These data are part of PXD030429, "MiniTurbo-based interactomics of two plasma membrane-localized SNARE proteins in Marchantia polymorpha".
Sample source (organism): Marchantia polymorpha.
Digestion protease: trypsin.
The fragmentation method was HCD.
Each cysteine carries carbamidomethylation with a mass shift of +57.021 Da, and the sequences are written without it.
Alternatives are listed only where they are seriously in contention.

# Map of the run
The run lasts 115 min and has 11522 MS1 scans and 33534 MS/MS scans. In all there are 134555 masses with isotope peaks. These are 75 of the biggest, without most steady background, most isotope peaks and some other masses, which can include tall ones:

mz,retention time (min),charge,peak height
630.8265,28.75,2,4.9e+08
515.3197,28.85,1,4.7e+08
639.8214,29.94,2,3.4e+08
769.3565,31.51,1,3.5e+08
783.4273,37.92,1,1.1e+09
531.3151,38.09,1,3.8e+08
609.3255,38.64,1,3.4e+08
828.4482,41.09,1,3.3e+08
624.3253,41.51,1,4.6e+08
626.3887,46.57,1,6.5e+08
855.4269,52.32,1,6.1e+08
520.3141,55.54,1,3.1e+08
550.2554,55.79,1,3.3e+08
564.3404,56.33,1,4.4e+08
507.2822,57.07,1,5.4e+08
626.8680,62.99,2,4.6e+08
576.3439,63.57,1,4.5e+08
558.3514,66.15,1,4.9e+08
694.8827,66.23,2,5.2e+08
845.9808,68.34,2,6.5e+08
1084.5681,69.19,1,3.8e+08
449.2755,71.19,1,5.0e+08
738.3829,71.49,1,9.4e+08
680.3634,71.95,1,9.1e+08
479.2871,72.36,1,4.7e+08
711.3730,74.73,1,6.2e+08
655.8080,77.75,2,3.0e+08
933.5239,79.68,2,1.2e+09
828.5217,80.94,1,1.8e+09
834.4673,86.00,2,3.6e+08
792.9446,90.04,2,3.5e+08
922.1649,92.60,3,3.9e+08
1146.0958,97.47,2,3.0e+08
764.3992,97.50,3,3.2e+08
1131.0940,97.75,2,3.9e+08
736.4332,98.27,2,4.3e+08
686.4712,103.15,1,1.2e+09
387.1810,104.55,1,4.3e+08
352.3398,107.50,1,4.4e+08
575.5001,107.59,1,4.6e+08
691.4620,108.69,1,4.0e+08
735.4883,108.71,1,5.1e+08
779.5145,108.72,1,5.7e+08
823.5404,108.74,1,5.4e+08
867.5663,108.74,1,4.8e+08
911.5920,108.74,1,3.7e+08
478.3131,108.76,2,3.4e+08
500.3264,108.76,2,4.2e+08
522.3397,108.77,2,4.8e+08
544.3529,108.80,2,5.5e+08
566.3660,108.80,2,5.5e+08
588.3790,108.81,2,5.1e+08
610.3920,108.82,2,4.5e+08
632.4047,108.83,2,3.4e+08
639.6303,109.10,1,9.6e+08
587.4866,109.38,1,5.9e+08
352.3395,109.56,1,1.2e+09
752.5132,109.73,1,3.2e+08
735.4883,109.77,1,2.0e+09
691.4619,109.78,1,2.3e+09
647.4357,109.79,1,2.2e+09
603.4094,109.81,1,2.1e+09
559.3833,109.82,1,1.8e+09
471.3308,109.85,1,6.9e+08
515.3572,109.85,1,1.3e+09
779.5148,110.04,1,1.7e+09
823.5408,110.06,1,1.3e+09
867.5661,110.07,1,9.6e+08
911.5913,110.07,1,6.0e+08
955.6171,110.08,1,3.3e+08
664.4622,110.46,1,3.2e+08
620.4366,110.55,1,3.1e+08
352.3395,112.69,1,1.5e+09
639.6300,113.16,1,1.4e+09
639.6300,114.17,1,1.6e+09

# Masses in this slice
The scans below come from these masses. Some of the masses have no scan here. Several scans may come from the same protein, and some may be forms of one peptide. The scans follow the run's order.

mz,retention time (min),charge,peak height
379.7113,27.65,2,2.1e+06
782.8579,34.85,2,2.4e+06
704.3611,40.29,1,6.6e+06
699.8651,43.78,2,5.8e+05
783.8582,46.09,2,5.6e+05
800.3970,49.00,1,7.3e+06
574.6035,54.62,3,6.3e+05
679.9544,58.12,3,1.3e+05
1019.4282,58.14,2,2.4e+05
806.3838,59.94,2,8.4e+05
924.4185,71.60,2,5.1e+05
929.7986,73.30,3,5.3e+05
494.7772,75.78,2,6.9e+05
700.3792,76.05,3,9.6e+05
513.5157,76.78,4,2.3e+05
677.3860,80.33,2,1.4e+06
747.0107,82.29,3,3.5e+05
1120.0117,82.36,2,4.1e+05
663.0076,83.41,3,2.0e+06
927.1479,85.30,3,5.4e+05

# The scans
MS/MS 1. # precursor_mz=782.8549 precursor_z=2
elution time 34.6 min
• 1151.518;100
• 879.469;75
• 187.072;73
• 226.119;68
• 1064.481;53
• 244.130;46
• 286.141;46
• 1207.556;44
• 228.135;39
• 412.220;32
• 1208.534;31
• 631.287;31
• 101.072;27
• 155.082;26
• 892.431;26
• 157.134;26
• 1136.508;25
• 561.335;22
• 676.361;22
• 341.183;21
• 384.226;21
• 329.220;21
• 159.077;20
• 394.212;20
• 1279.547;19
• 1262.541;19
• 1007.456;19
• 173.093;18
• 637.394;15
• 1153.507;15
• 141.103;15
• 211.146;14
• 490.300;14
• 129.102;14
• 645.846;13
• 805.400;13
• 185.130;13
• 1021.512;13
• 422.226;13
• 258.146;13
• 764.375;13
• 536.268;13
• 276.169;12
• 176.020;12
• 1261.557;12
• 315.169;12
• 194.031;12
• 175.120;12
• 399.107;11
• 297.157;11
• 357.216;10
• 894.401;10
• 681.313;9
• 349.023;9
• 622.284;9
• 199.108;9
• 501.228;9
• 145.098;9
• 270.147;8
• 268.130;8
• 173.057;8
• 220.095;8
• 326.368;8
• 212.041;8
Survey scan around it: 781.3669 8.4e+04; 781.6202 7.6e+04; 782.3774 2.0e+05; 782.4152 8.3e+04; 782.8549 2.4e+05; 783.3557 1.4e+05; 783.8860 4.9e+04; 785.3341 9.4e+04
Matches:
1. DAVQSGDSEDATLTR, 99%
Matched peaks:
y1 175.120
y2 276.169
y4 490.300
y5 561.335
y6 676.361
y7 805.400
y8 892.431
y9 1007.456
y10 1064.481
y11 1151.518
b2 187.072
b3 286.141
b5 501.228
y12-H2O 1261.557
y12-NH3 1262.541
y12-H2O^2 631.287
y13-NH3^2 681.313
b3-H2O 268.130
a2 159.077
a3 258.146
int(VQS-H2O) 297.157
int(VQS) 315.169
immonium Q 101.072
Likely also present: ATAIADQEDINSTSK, 2+, precursor 782.38. Ions: b2 173.093, b3 244.130, b4 357.216, y4 422.226, y5 536.268, y7 764.375, y10 1136.508

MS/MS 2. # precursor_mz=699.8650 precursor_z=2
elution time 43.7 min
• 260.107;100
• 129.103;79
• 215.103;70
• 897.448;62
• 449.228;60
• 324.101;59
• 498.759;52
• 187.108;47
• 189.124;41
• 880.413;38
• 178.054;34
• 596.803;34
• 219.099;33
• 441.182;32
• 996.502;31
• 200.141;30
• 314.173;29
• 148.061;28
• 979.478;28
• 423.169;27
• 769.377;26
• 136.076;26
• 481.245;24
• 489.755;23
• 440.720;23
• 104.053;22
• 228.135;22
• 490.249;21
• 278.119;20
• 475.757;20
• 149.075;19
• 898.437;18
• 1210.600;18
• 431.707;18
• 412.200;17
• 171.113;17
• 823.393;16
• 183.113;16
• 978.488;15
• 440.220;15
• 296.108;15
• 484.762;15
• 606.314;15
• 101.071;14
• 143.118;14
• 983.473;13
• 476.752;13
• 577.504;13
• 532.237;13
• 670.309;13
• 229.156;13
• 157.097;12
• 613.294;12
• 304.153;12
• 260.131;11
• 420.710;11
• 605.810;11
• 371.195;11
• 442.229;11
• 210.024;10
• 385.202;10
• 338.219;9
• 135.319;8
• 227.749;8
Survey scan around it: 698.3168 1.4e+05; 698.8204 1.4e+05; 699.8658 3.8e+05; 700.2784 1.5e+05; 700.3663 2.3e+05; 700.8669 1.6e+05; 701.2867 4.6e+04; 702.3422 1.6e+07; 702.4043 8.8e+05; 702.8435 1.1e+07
Matches:
1. QVKPSDNAGVVDVA, 99%
Matched peaks:
y2 189.124
y3 304.153
b2 228.135
b7 769.377
b7^2 385.202
b8^2 420.710
b9 897.448
b9^2 449.228
b10 996.502
b10^2 498.759
b12 1210.600
b12^2 605.810
y2-H2O 171.113
b3-H2O 338.219
b8-NH3 823.393
b8-NH3^2 412.200
b9-NH3 880.413
b9-H2O^2 440.220
b9-NH3^2 440.720
b10-H2O 978.488
b10-NH3 979.478
b10-H2O^2 489.755
b10-NH3^2 490.249
b12-H2O^2 596.803
a1 101.071
a2 200.141
int(GV-CO) 129.103
int(GV) 157.097
int(VD-CO) 187.108
int(VD) 215.103
int(VVD) 314.173
int(GVVD) 371.195
b12^2 M+1 606.314

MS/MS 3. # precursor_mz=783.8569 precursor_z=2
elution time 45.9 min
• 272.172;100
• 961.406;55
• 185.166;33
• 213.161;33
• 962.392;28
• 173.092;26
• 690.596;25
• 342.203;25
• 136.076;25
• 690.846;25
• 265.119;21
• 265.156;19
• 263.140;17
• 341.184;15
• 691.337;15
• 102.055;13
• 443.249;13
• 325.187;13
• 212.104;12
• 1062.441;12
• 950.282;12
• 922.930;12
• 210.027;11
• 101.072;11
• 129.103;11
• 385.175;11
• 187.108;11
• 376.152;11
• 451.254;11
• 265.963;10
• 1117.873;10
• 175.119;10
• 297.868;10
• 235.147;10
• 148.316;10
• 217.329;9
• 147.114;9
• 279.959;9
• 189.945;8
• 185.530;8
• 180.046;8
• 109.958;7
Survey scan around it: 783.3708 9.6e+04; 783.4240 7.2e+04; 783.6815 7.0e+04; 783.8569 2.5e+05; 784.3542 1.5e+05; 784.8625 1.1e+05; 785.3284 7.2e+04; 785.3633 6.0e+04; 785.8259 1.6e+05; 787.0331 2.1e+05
Matches:
1. LVEYTPETSCDPR, 99%
Matched peaks:
y1 175.119
y2 272.172
y8 961.406
b2 213.161
b3 342.203
a2 185.166
immonium E 102.055
immonium Y 136.076

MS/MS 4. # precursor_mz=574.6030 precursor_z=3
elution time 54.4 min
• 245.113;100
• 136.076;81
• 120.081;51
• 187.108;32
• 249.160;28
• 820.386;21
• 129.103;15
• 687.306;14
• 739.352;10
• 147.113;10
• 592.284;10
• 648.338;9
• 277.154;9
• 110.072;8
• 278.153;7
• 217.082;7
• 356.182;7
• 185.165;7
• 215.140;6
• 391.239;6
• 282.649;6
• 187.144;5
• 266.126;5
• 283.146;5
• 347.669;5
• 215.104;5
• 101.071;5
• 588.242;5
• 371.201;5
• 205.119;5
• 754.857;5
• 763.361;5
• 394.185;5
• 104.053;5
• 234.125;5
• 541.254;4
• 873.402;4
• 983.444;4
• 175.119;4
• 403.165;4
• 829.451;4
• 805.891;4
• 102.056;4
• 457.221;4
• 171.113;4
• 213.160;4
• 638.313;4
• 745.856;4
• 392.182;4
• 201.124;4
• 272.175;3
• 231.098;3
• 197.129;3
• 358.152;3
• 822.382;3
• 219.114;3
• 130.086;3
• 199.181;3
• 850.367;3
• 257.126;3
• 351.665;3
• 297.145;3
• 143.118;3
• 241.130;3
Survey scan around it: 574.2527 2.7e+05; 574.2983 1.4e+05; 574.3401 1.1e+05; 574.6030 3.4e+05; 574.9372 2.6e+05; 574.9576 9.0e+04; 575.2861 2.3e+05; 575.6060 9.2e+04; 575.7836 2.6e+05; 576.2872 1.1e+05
Matches:
1. TPHQQFYGDGAELMK, 99%
Matched peaks:
y1 147.113
y2 278.153
y3 391.239
y6 648.338
y7 763.361
y8 820.386
y9 983.444
b5 592.284
b6 739.352
y1-H2O 129.103
y1-NH3 130.086
a2 171.113
int(HQQ) 394.185
int(HQQF) 541.254
immonium Q 101.071
immonium E 102.056
immonium M 104.053
immonium H 110.072
immonium F 120.081
immonium Y 136.076

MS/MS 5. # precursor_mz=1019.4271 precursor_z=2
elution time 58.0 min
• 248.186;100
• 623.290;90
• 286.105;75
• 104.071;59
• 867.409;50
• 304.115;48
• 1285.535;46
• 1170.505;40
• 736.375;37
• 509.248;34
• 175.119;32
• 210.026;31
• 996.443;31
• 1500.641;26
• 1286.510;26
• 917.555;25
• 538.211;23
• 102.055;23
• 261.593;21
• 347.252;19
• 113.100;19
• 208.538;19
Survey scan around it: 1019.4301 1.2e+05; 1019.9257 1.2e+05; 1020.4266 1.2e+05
Matches:
1. SSEFSSGADSSEMINGNYR, 99%
Matched peaks:
y1 175.119
y4 509.248
y5 623.290
y6 736.375
y7 867.409
y8 996.443
y10 1170.505
y11 1285.535
y14 1500.641
b3 304.115
b5 538.211
b3-H2O 286.105
immonium E 102.055

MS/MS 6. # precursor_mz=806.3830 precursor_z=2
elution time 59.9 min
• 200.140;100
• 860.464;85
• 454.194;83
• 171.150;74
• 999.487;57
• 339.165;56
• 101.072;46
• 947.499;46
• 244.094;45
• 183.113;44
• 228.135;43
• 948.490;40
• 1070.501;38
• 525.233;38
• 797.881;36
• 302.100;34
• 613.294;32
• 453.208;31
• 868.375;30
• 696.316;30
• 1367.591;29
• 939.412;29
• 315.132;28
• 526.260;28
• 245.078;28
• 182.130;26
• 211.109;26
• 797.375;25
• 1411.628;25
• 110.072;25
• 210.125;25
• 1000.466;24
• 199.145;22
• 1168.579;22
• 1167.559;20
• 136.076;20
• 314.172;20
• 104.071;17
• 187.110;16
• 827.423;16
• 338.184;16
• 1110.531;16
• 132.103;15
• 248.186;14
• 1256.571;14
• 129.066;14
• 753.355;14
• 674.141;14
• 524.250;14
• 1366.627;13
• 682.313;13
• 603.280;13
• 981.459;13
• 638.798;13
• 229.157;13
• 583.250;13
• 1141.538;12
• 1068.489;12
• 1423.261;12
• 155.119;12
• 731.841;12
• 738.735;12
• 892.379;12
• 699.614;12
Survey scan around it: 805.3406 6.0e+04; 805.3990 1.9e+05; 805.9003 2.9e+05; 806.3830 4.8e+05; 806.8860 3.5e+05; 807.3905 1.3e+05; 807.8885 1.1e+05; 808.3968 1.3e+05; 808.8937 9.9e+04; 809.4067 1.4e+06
Matches:
1. QVQDAAGDTLSHADAL, 99%
Matched peaks:
y1 132.103
y5 526.260
y8 827.423
y11 1070.501
y12 1141.538
y13 1256.571
b2 228.135
b6 613.294
b10 999.487
y14-H2O 1366.627
y14-NH3 1367.591
b2-H2O 210.125
b2-NH3 211.109
b3-H2O 338.184
b3-NH3 339.165
b4-H2O 453.208
b4-NH3 454.194
b5-H2O 524.250
b5-NH3 525.233
b9-H2O 868.375
b10-H2O 981.459
b11-H2O 1068.489
b12-H2O^2 603.280
b13-H2O^2 638.798
b14-H2O^2 696.316
b15-H2O^2 731.841
a1 101.072
a2 200.140
prec-H2O^2 797.375
prec-NH3^2 797.881
int(AG) 129.066
int(QD) 244.094
immonium H 110.072

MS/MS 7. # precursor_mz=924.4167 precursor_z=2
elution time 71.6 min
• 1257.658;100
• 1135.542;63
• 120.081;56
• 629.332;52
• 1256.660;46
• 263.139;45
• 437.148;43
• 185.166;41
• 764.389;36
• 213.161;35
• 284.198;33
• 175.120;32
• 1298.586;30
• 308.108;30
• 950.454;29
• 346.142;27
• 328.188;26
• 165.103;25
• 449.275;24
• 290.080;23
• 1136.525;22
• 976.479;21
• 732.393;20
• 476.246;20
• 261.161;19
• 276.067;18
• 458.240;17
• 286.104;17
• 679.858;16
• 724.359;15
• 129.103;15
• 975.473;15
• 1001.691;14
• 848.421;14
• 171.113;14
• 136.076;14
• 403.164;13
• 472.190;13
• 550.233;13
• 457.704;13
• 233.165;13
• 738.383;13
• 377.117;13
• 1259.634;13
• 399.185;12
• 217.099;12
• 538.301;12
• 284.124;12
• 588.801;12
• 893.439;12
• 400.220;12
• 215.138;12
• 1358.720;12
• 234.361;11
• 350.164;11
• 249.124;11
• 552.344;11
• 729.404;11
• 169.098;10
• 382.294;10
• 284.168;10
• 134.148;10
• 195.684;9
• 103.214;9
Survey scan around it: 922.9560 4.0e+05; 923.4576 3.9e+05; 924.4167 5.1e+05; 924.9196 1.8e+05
Matches:
1. FCELYGQGEPELYSR, 99%
Matched peaks:
y1 175.120
y4 538.301
y6 764.389
y7 893.439
y8 950.454
y10 1135.542
y11 1298.586
b2 308.108
b3 437.148
b4 550.233
int(GEP) 284.124
int(CEL) 403.164
immonium F 120.081
immonium Y 136.076

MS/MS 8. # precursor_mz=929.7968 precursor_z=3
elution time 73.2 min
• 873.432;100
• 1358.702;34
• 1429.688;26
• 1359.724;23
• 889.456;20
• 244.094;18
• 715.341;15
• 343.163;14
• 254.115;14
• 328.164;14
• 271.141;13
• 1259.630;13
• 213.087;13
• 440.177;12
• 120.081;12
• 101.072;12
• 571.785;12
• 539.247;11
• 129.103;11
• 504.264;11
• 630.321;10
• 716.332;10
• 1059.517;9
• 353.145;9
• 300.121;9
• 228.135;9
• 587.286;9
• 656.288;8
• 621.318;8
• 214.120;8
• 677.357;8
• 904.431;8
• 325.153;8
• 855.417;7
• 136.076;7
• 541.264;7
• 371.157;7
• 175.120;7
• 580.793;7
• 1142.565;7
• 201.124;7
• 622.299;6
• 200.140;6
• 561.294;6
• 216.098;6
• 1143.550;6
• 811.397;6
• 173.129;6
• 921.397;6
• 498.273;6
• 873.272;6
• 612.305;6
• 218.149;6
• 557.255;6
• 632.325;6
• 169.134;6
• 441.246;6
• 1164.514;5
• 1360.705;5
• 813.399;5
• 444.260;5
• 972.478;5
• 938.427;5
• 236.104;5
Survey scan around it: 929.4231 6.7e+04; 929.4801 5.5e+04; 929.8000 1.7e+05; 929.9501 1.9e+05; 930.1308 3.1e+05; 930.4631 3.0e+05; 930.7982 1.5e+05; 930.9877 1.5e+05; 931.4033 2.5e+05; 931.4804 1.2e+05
Matches:
1. AAQVDHPGLPSSVVPDSASVPGSAVEDAK, 90%
Matched peaks:
y2 218.149
y5 561.294
y6 632.325
y9 873.432
y11 1059.517
y15 1429.688
y15^2 715.341
b3 271.141
b6 622.299
b9 889.456
b12^2 580.793
b13 1259.630
b13^2 630.321
b14 1358.702
y1-H2O 129.103
y2-H2O 200.140
y2-NH3 201.124
y9-H2O 855.417
b3-NH3 254.115
b12-H2O 1142.565
b12-NH3 1143.550
b12-H2O^2 571.785
b13-H2O^2 621.318
int(PD) 213.087
int(GSA) 216.098
int(QV) 228.135
int(PDS) 300.121
int(QVD) 343.163
int(PDSA) 371.157
int(PGSAVE) 541.264
int(PDSASV) 557.255
immonium Q 101.072

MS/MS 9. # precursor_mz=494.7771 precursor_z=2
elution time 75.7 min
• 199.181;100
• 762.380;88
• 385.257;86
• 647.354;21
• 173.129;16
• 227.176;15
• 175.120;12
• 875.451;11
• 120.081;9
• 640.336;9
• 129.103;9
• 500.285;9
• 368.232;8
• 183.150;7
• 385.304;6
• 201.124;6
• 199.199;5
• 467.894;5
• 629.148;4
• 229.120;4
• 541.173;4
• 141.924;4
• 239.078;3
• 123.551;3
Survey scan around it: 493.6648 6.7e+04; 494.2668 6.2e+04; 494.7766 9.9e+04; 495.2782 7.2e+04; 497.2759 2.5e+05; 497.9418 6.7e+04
Matches:
1. LIDFDPIR, 99%
Matched peaks:
y1 175.120
y3 385.257
y4 500.285
y5 647.354
y6 762.380
b2 227.176
y3-NH3 368.232
a2 199.181
int(ID-CO) 201.124
int(ID) 229.120
immonium F 120.081

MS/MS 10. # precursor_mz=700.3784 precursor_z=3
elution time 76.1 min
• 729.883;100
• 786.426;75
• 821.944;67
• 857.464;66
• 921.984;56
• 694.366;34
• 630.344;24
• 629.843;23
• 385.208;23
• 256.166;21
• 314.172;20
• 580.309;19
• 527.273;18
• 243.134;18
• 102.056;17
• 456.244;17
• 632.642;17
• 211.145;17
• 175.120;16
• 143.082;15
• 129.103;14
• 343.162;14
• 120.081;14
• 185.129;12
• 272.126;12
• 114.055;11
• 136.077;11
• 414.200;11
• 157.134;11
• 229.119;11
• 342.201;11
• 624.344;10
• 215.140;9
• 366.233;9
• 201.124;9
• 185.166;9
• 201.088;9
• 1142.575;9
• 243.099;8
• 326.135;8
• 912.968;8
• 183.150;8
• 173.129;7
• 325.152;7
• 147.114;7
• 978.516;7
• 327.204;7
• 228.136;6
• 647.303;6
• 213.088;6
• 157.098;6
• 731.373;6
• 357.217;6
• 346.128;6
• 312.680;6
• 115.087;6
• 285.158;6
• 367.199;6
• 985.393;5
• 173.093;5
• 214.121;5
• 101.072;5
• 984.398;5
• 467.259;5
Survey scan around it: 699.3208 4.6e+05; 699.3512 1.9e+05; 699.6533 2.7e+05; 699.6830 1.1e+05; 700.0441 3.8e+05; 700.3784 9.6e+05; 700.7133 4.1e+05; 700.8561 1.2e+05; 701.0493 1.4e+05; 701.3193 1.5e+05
Matches:
1. AAIEAAIAEVPESDRSSIIR picked at isotope +1, 99%
Matched peaks:
y1 175.120
y6^2 366.233
y8^2 467.259
y10^2 580.309
y11^2 629.843
y12^2 694.366
y13^2 729.883
y14^2 786.426
y15^2 821.944
y16^2 857.464
y17^2 921.984
b2 143.082
b3 256.166
b4 385.208
b5 456.244
y10-NH3 1142.575
b4-H2O 367.199
a2 115.087
a4 357.217
int(AI-CO) 157.134
int(EA-CO) 173.093
int(SI-CO) 173.129
int(AI) 185.129
int(EA) 201.088
int(SI) 201.124
int(IE-CO) 215.140
int(EV) 229.119
int(IE) 243.134
int(EAA) 272.126
int(AIE) 314.172
int(AAIA) 327.204
immonium E 102.056
y11^2 M+1 630.344

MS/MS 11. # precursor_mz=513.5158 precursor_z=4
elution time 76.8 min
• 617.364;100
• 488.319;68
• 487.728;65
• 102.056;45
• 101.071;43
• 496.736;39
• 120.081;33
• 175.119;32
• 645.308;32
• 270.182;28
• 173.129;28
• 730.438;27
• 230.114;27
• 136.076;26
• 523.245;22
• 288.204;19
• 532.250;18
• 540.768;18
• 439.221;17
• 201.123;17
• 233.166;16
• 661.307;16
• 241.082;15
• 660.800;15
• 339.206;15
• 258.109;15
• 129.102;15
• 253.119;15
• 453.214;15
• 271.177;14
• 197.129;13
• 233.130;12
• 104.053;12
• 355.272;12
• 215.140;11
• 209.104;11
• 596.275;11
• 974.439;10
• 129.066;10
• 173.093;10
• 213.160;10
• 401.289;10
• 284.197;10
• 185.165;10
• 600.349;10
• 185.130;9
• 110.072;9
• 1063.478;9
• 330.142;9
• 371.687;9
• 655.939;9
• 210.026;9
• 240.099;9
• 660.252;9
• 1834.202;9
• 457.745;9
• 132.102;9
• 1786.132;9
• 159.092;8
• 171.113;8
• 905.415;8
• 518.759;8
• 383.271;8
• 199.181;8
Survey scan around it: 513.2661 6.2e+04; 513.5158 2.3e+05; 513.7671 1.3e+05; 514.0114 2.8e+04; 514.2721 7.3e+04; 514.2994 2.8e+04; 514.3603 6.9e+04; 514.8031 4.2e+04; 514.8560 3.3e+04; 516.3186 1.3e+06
Matches:
1. AHLHGEPYSAQEIESILR picked at isotope +1, 99%
Matched peaks:
y1 175.119
y2 288.204
y3 401.289
y4 488.319
y5 617.364
y6 730.438
b2 209.104
b6 645.308
b7^2 371.687
b8 905.415
b8^2 453.214
b9^2 496.736
b10 1063.478
b10^2 532.250
b11^2 596.275
b12^2 660.800
y2-NH3 271.177
b9-H2O 974.439
b9-H2O^2 487.728
b10-H2O^2 523.245
int(SI-CO) 173.129
int(SI) 201.123
int(QE-CO) 230.114
int(QE-H2O) 240.099
int(QE) 258.109
immonium Q 101.071
immonium E 102.056
immonium H 110.072
immonium Y 136.076
b12^2 M+1 661.307

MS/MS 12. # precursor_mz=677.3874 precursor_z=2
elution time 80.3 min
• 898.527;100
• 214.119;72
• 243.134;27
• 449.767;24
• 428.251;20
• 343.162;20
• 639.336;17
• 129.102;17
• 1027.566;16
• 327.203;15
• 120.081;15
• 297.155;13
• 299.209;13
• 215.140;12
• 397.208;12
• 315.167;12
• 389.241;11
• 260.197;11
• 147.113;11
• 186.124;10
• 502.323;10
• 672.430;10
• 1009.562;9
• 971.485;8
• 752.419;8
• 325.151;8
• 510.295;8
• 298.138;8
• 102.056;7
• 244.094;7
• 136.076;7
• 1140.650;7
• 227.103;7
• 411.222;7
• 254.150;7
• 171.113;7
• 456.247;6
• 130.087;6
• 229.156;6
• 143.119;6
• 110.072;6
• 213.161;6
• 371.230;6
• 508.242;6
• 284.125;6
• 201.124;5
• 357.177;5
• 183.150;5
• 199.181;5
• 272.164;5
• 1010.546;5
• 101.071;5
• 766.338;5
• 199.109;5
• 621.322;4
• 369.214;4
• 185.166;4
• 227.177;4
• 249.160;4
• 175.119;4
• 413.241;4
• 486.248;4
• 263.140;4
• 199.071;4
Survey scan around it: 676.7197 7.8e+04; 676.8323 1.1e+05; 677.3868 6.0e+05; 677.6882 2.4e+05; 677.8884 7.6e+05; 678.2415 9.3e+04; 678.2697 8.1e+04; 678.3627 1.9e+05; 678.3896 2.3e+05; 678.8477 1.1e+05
Matches:
1. GGVLEPEGLIEIK, 99%
Matched peaks:
y1 147.113
y2 260.197
y3 389.241
y4 502.323
y6 672.430
y8 898.527
y8^2 449.767
y9 1027.566
y10 1140.650
b3 214.119
b4 327.203
b5 456.247
y1-H2O 129.102
y1-NH3 130.087
y3-H2O 371.230
y9-H2O 1009.562
y9-NH3 1010.546
a3 186.124
a4 299.209
a5 428.251
int(GL-CO) 143.119
int(GL) 171.113
int(VL-CO) 185.166
int(EP-CO) 199.109
int(LI-CO) 199.181
int(VL) 213.161
int(LE-CO) 215.140
int(EP) 227.103
int(LI) 227.177
int(LE) 243.134
int(PEG) 284.125
int(PEGL) 397.208
int(EGLI) 413.241
int(PEGLI) 510.295
int(PEGLIE) 639.336
immonium E 102.056

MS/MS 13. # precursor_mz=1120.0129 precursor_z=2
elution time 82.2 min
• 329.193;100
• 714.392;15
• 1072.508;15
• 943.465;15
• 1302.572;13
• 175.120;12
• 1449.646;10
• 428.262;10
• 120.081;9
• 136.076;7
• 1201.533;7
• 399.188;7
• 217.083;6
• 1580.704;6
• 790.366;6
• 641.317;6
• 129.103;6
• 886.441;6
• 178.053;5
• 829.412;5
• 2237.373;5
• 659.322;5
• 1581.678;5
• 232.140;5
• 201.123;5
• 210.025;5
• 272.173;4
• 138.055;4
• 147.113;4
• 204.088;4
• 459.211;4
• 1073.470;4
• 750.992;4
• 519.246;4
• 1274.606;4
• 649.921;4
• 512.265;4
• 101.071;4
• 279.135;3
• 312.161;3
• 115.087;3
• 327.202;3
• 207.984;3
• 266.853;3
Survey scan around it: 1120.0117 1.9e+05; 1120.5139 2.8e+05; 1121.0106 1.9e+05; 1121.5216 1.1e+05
Matches:
1. SLSELEMFTEEGGDGTQVPGR, 99%
Matched peaks:
y1 175.120
y2 232.140
y3 329.193
y4 428.262
y7 714.392
y8 829.412
y9 886.441
y10 943.465
y11 1072.508
y12 1201.533
y13 1302.572
y14 1449.646
y15 1580.704
b2 201.123
b6 659.322
b7 790.366
y3-NH3 312.161
b4-H2O 399.188
b5-H2O 512.265
b6-H2O 641.317
int(SE) 217.083
int(SELE) 459.211
immonium Q 101.071
immonium F 120.081

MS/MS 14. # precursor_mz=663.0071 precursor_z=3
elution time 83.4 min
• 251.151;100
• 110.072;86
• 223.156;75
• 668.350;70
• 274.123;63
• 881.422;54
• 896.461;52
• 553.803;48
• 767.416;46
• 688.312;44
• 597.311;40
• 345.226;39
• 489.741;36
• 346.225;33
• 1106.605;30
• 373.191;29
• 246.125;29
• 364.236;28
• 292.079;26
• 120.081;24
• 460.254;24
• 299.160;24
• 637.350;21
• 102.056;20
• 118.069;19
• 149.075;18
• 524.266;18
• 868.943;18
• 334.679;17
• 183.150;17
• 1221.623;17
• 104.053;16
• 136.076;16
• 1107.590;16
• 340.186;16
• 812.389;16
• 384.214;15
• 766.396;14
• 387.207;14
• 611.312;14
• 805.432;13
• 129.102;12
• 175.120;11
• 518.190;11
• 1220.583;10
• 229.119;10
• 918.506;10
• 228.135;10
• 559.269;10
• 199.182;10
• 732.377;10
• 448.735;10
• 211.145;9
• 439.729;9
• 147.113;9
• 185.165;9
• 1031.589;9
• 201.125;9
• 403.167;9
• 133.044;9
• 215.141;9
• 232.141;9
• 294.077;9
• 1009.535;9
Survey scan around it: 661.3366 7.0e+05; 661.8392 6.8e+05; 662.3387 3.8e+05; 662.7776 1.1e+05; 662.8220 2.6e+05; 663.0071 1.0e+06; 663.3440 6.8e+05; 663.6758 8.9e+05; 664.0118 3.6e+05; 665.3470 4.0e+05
Matches:
1. HLICIEDPLEVAHDLGR, 99%
Matched peaks:
y1 175.120
y2 232.141
y3 345.226
y4 460.254
y5 597.311
y5^2 299.160
y6 668.350
y6^2 334.679
y7 767.416
y7^2 384.214
y8 896.461
y8^2 448.735
y10 1106.605
y10^2 553.803
y11 1221.623
y11^2 611.312
y13^2 732.377
y14^2 812.389
y15^2 868.943
b2 251.151
b3 364.236
b4 524.266
b5 637.350
b6 766.396
b7 881.422
b8^2 489.741
y8-H2O^2 439.729
b3-H2O 346.225
a2 223.156
int(PL-CO) 183.150
int(EV-CO) 201.125
int(PL) 211.145
int(EV) 229.119
int(IC-CO) 246.125
int(IC) 274.123
int(PLE) 340.186
int(LIC) 387.207
int(CIE) 403.167
int(CIED) 518.190
immonium E 102.056
immonium H 110.072
immonium C(cam) 133.044

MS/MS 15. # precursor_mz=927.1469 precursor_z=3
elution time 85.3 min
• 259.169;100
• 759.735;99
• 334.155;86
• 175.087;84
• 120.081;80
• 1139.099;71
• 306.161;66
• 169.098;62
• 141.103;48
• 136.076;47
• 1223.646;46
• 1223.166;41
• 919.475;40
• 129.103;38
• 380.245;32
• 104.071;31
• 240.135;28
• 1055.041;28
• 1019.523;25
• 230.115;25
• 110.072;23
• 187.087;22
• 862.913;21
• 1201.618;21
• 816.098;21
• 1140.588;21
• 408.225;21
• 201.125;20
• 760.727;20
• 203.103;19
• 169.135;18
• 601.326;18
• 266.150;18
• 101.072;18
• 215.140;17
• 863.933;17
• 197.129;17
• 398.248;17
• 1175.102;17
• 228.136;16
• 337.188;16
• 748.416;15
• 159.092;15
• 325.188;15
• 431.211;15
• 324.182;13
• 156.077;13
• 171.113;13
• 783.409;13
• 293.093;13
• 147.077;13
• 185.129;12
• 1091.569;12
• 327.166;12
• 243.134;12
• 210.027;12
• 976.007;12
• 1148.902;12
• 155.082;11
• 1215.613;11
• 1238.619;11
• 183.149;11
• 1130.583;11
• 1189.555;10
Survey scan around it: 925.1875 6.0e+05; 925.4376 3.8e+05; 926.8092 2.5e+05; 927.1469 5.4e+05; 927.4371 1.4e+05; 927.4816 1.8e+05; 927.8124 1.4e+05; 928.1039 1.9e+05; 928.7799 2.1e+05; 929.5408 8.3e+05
Matches:
1. FWPAPAASISNGLQHPQDISSSINLK picked at isotope +1, 90%
Matched peaks:
y7 748.416
y11^2 601.326
y17^2 919.475
y18^2 976.007
y19^2 1019.523
y20^2 1055.041
y22^2 1139.099
y23^3 783.409
b2 334.155
b3 431.211
y1-H2O 129.103
y22-NH3^2 1130.583
a2 306.161
int(AAS) 230.115
int(APA) 240.135
int(PAP) 266.150
int(PAAS) 327.166
int(PAPA) 337.188
int(PAPAA) 408.225
immonium Q 101.072
immonium H 110.072
immonium F 120.081
immonium W 159.092

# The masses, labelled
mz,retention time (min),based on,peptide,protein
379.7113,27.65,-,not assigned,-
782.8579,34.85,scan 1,DAVQSGDSEDATLTR,Galactokinase (A0A176VDW8)
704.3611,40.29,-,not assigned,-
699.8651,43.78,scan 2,QVKPSDNAGVVDVA,Uncharacterized protein (A0A176WL04)
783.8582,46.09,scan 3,LVEYTPETSCDPR,Uncharacterized protein (A0A176WL04)
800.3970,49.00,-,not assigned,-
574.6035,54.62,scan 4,TPHQQFYGDGAELMK,RNA uridylyltransferase (A0A176VSR3)
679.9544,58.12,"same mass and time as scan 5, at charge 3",SSEFSSGADSSEMINGNYR,RNA uridylyltransferase (A0A176VSR3)
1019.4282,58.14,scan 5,SSEFSSGADSSEMINGNYR,RNA uridylyltransferase (A0A176VSR3)
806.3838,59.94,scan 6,QVQDAAGDTLSHADAL,Uncharacterized protein (A0A176WL04)
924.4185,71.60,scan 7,FCELYGQGEPELYSR,Galactokinase (A0A176VDW8)
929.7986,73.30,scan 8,AAQVDHPGLPSSVVPDSASVPGSAVEDAK,RNA uridylyltransferase (A0A176VSR3)
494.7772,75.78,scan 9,LIDFDPIR,Galactokinase (A0A176VDW8)
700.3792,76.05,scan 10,AAIEAAIAEVPESDRSSIIR picked at isotope +1,Uncharacterized protein (A0A176WL04)
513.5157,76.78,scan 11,AHLHGEPYSAQEIESILR picked at isotope +1,Galactokinase (A0A176VDW8)
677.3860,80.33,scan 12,GGVLEPEGLIEIK,Uncharacterized protein (A0A176WL04)
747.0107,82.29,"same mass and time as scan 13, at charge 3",SLSELEMFTEEGGDGTQVPGR,Uncharacterized protein (A0A176WL04)
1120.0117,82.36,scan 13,SLSELEMFTEEGGDGTQVPGR,Uncharacterized protein (A0A176WL04)
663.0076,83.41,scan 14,HLICIEDPLEVAHDLGR,RNA uridylyltransferase (A0A176VSR3)
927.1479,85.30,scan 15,FWPAPAASISNGLQHPQDISSSINLK picked at isotope +1,RNA uridylyltransferase (A0A176VSR3)

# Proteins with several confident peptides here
- Scans 1, 7, 9 and 11: 4 peptides of Galactokinase (AXG93_2062s1390, A0A176VDW8). These scans cover residues 147-161, 341-348, 435-452 and 496-510 of its 612 residues.
- Scans 2, 3, 6, 10, 12 and 13: 6 peptides of Uncharacterized protein (AXG93_399s1250, A0A176WL04). These scans cover residues 859-878, 1012-1032, 1311-1324, 1821-1833, 2010-2022 and 2124-2139 of its 2243 residues.
- Scans 4, 5, 8, 14 and 15: 5 peptides of RNA uridylyltransferase (AXG93_1633s1070, A0A176VSR3). These scans cover residues 267-281, 351-376, 658-676, 687-715 and 1079-1095 of its 1134 residues.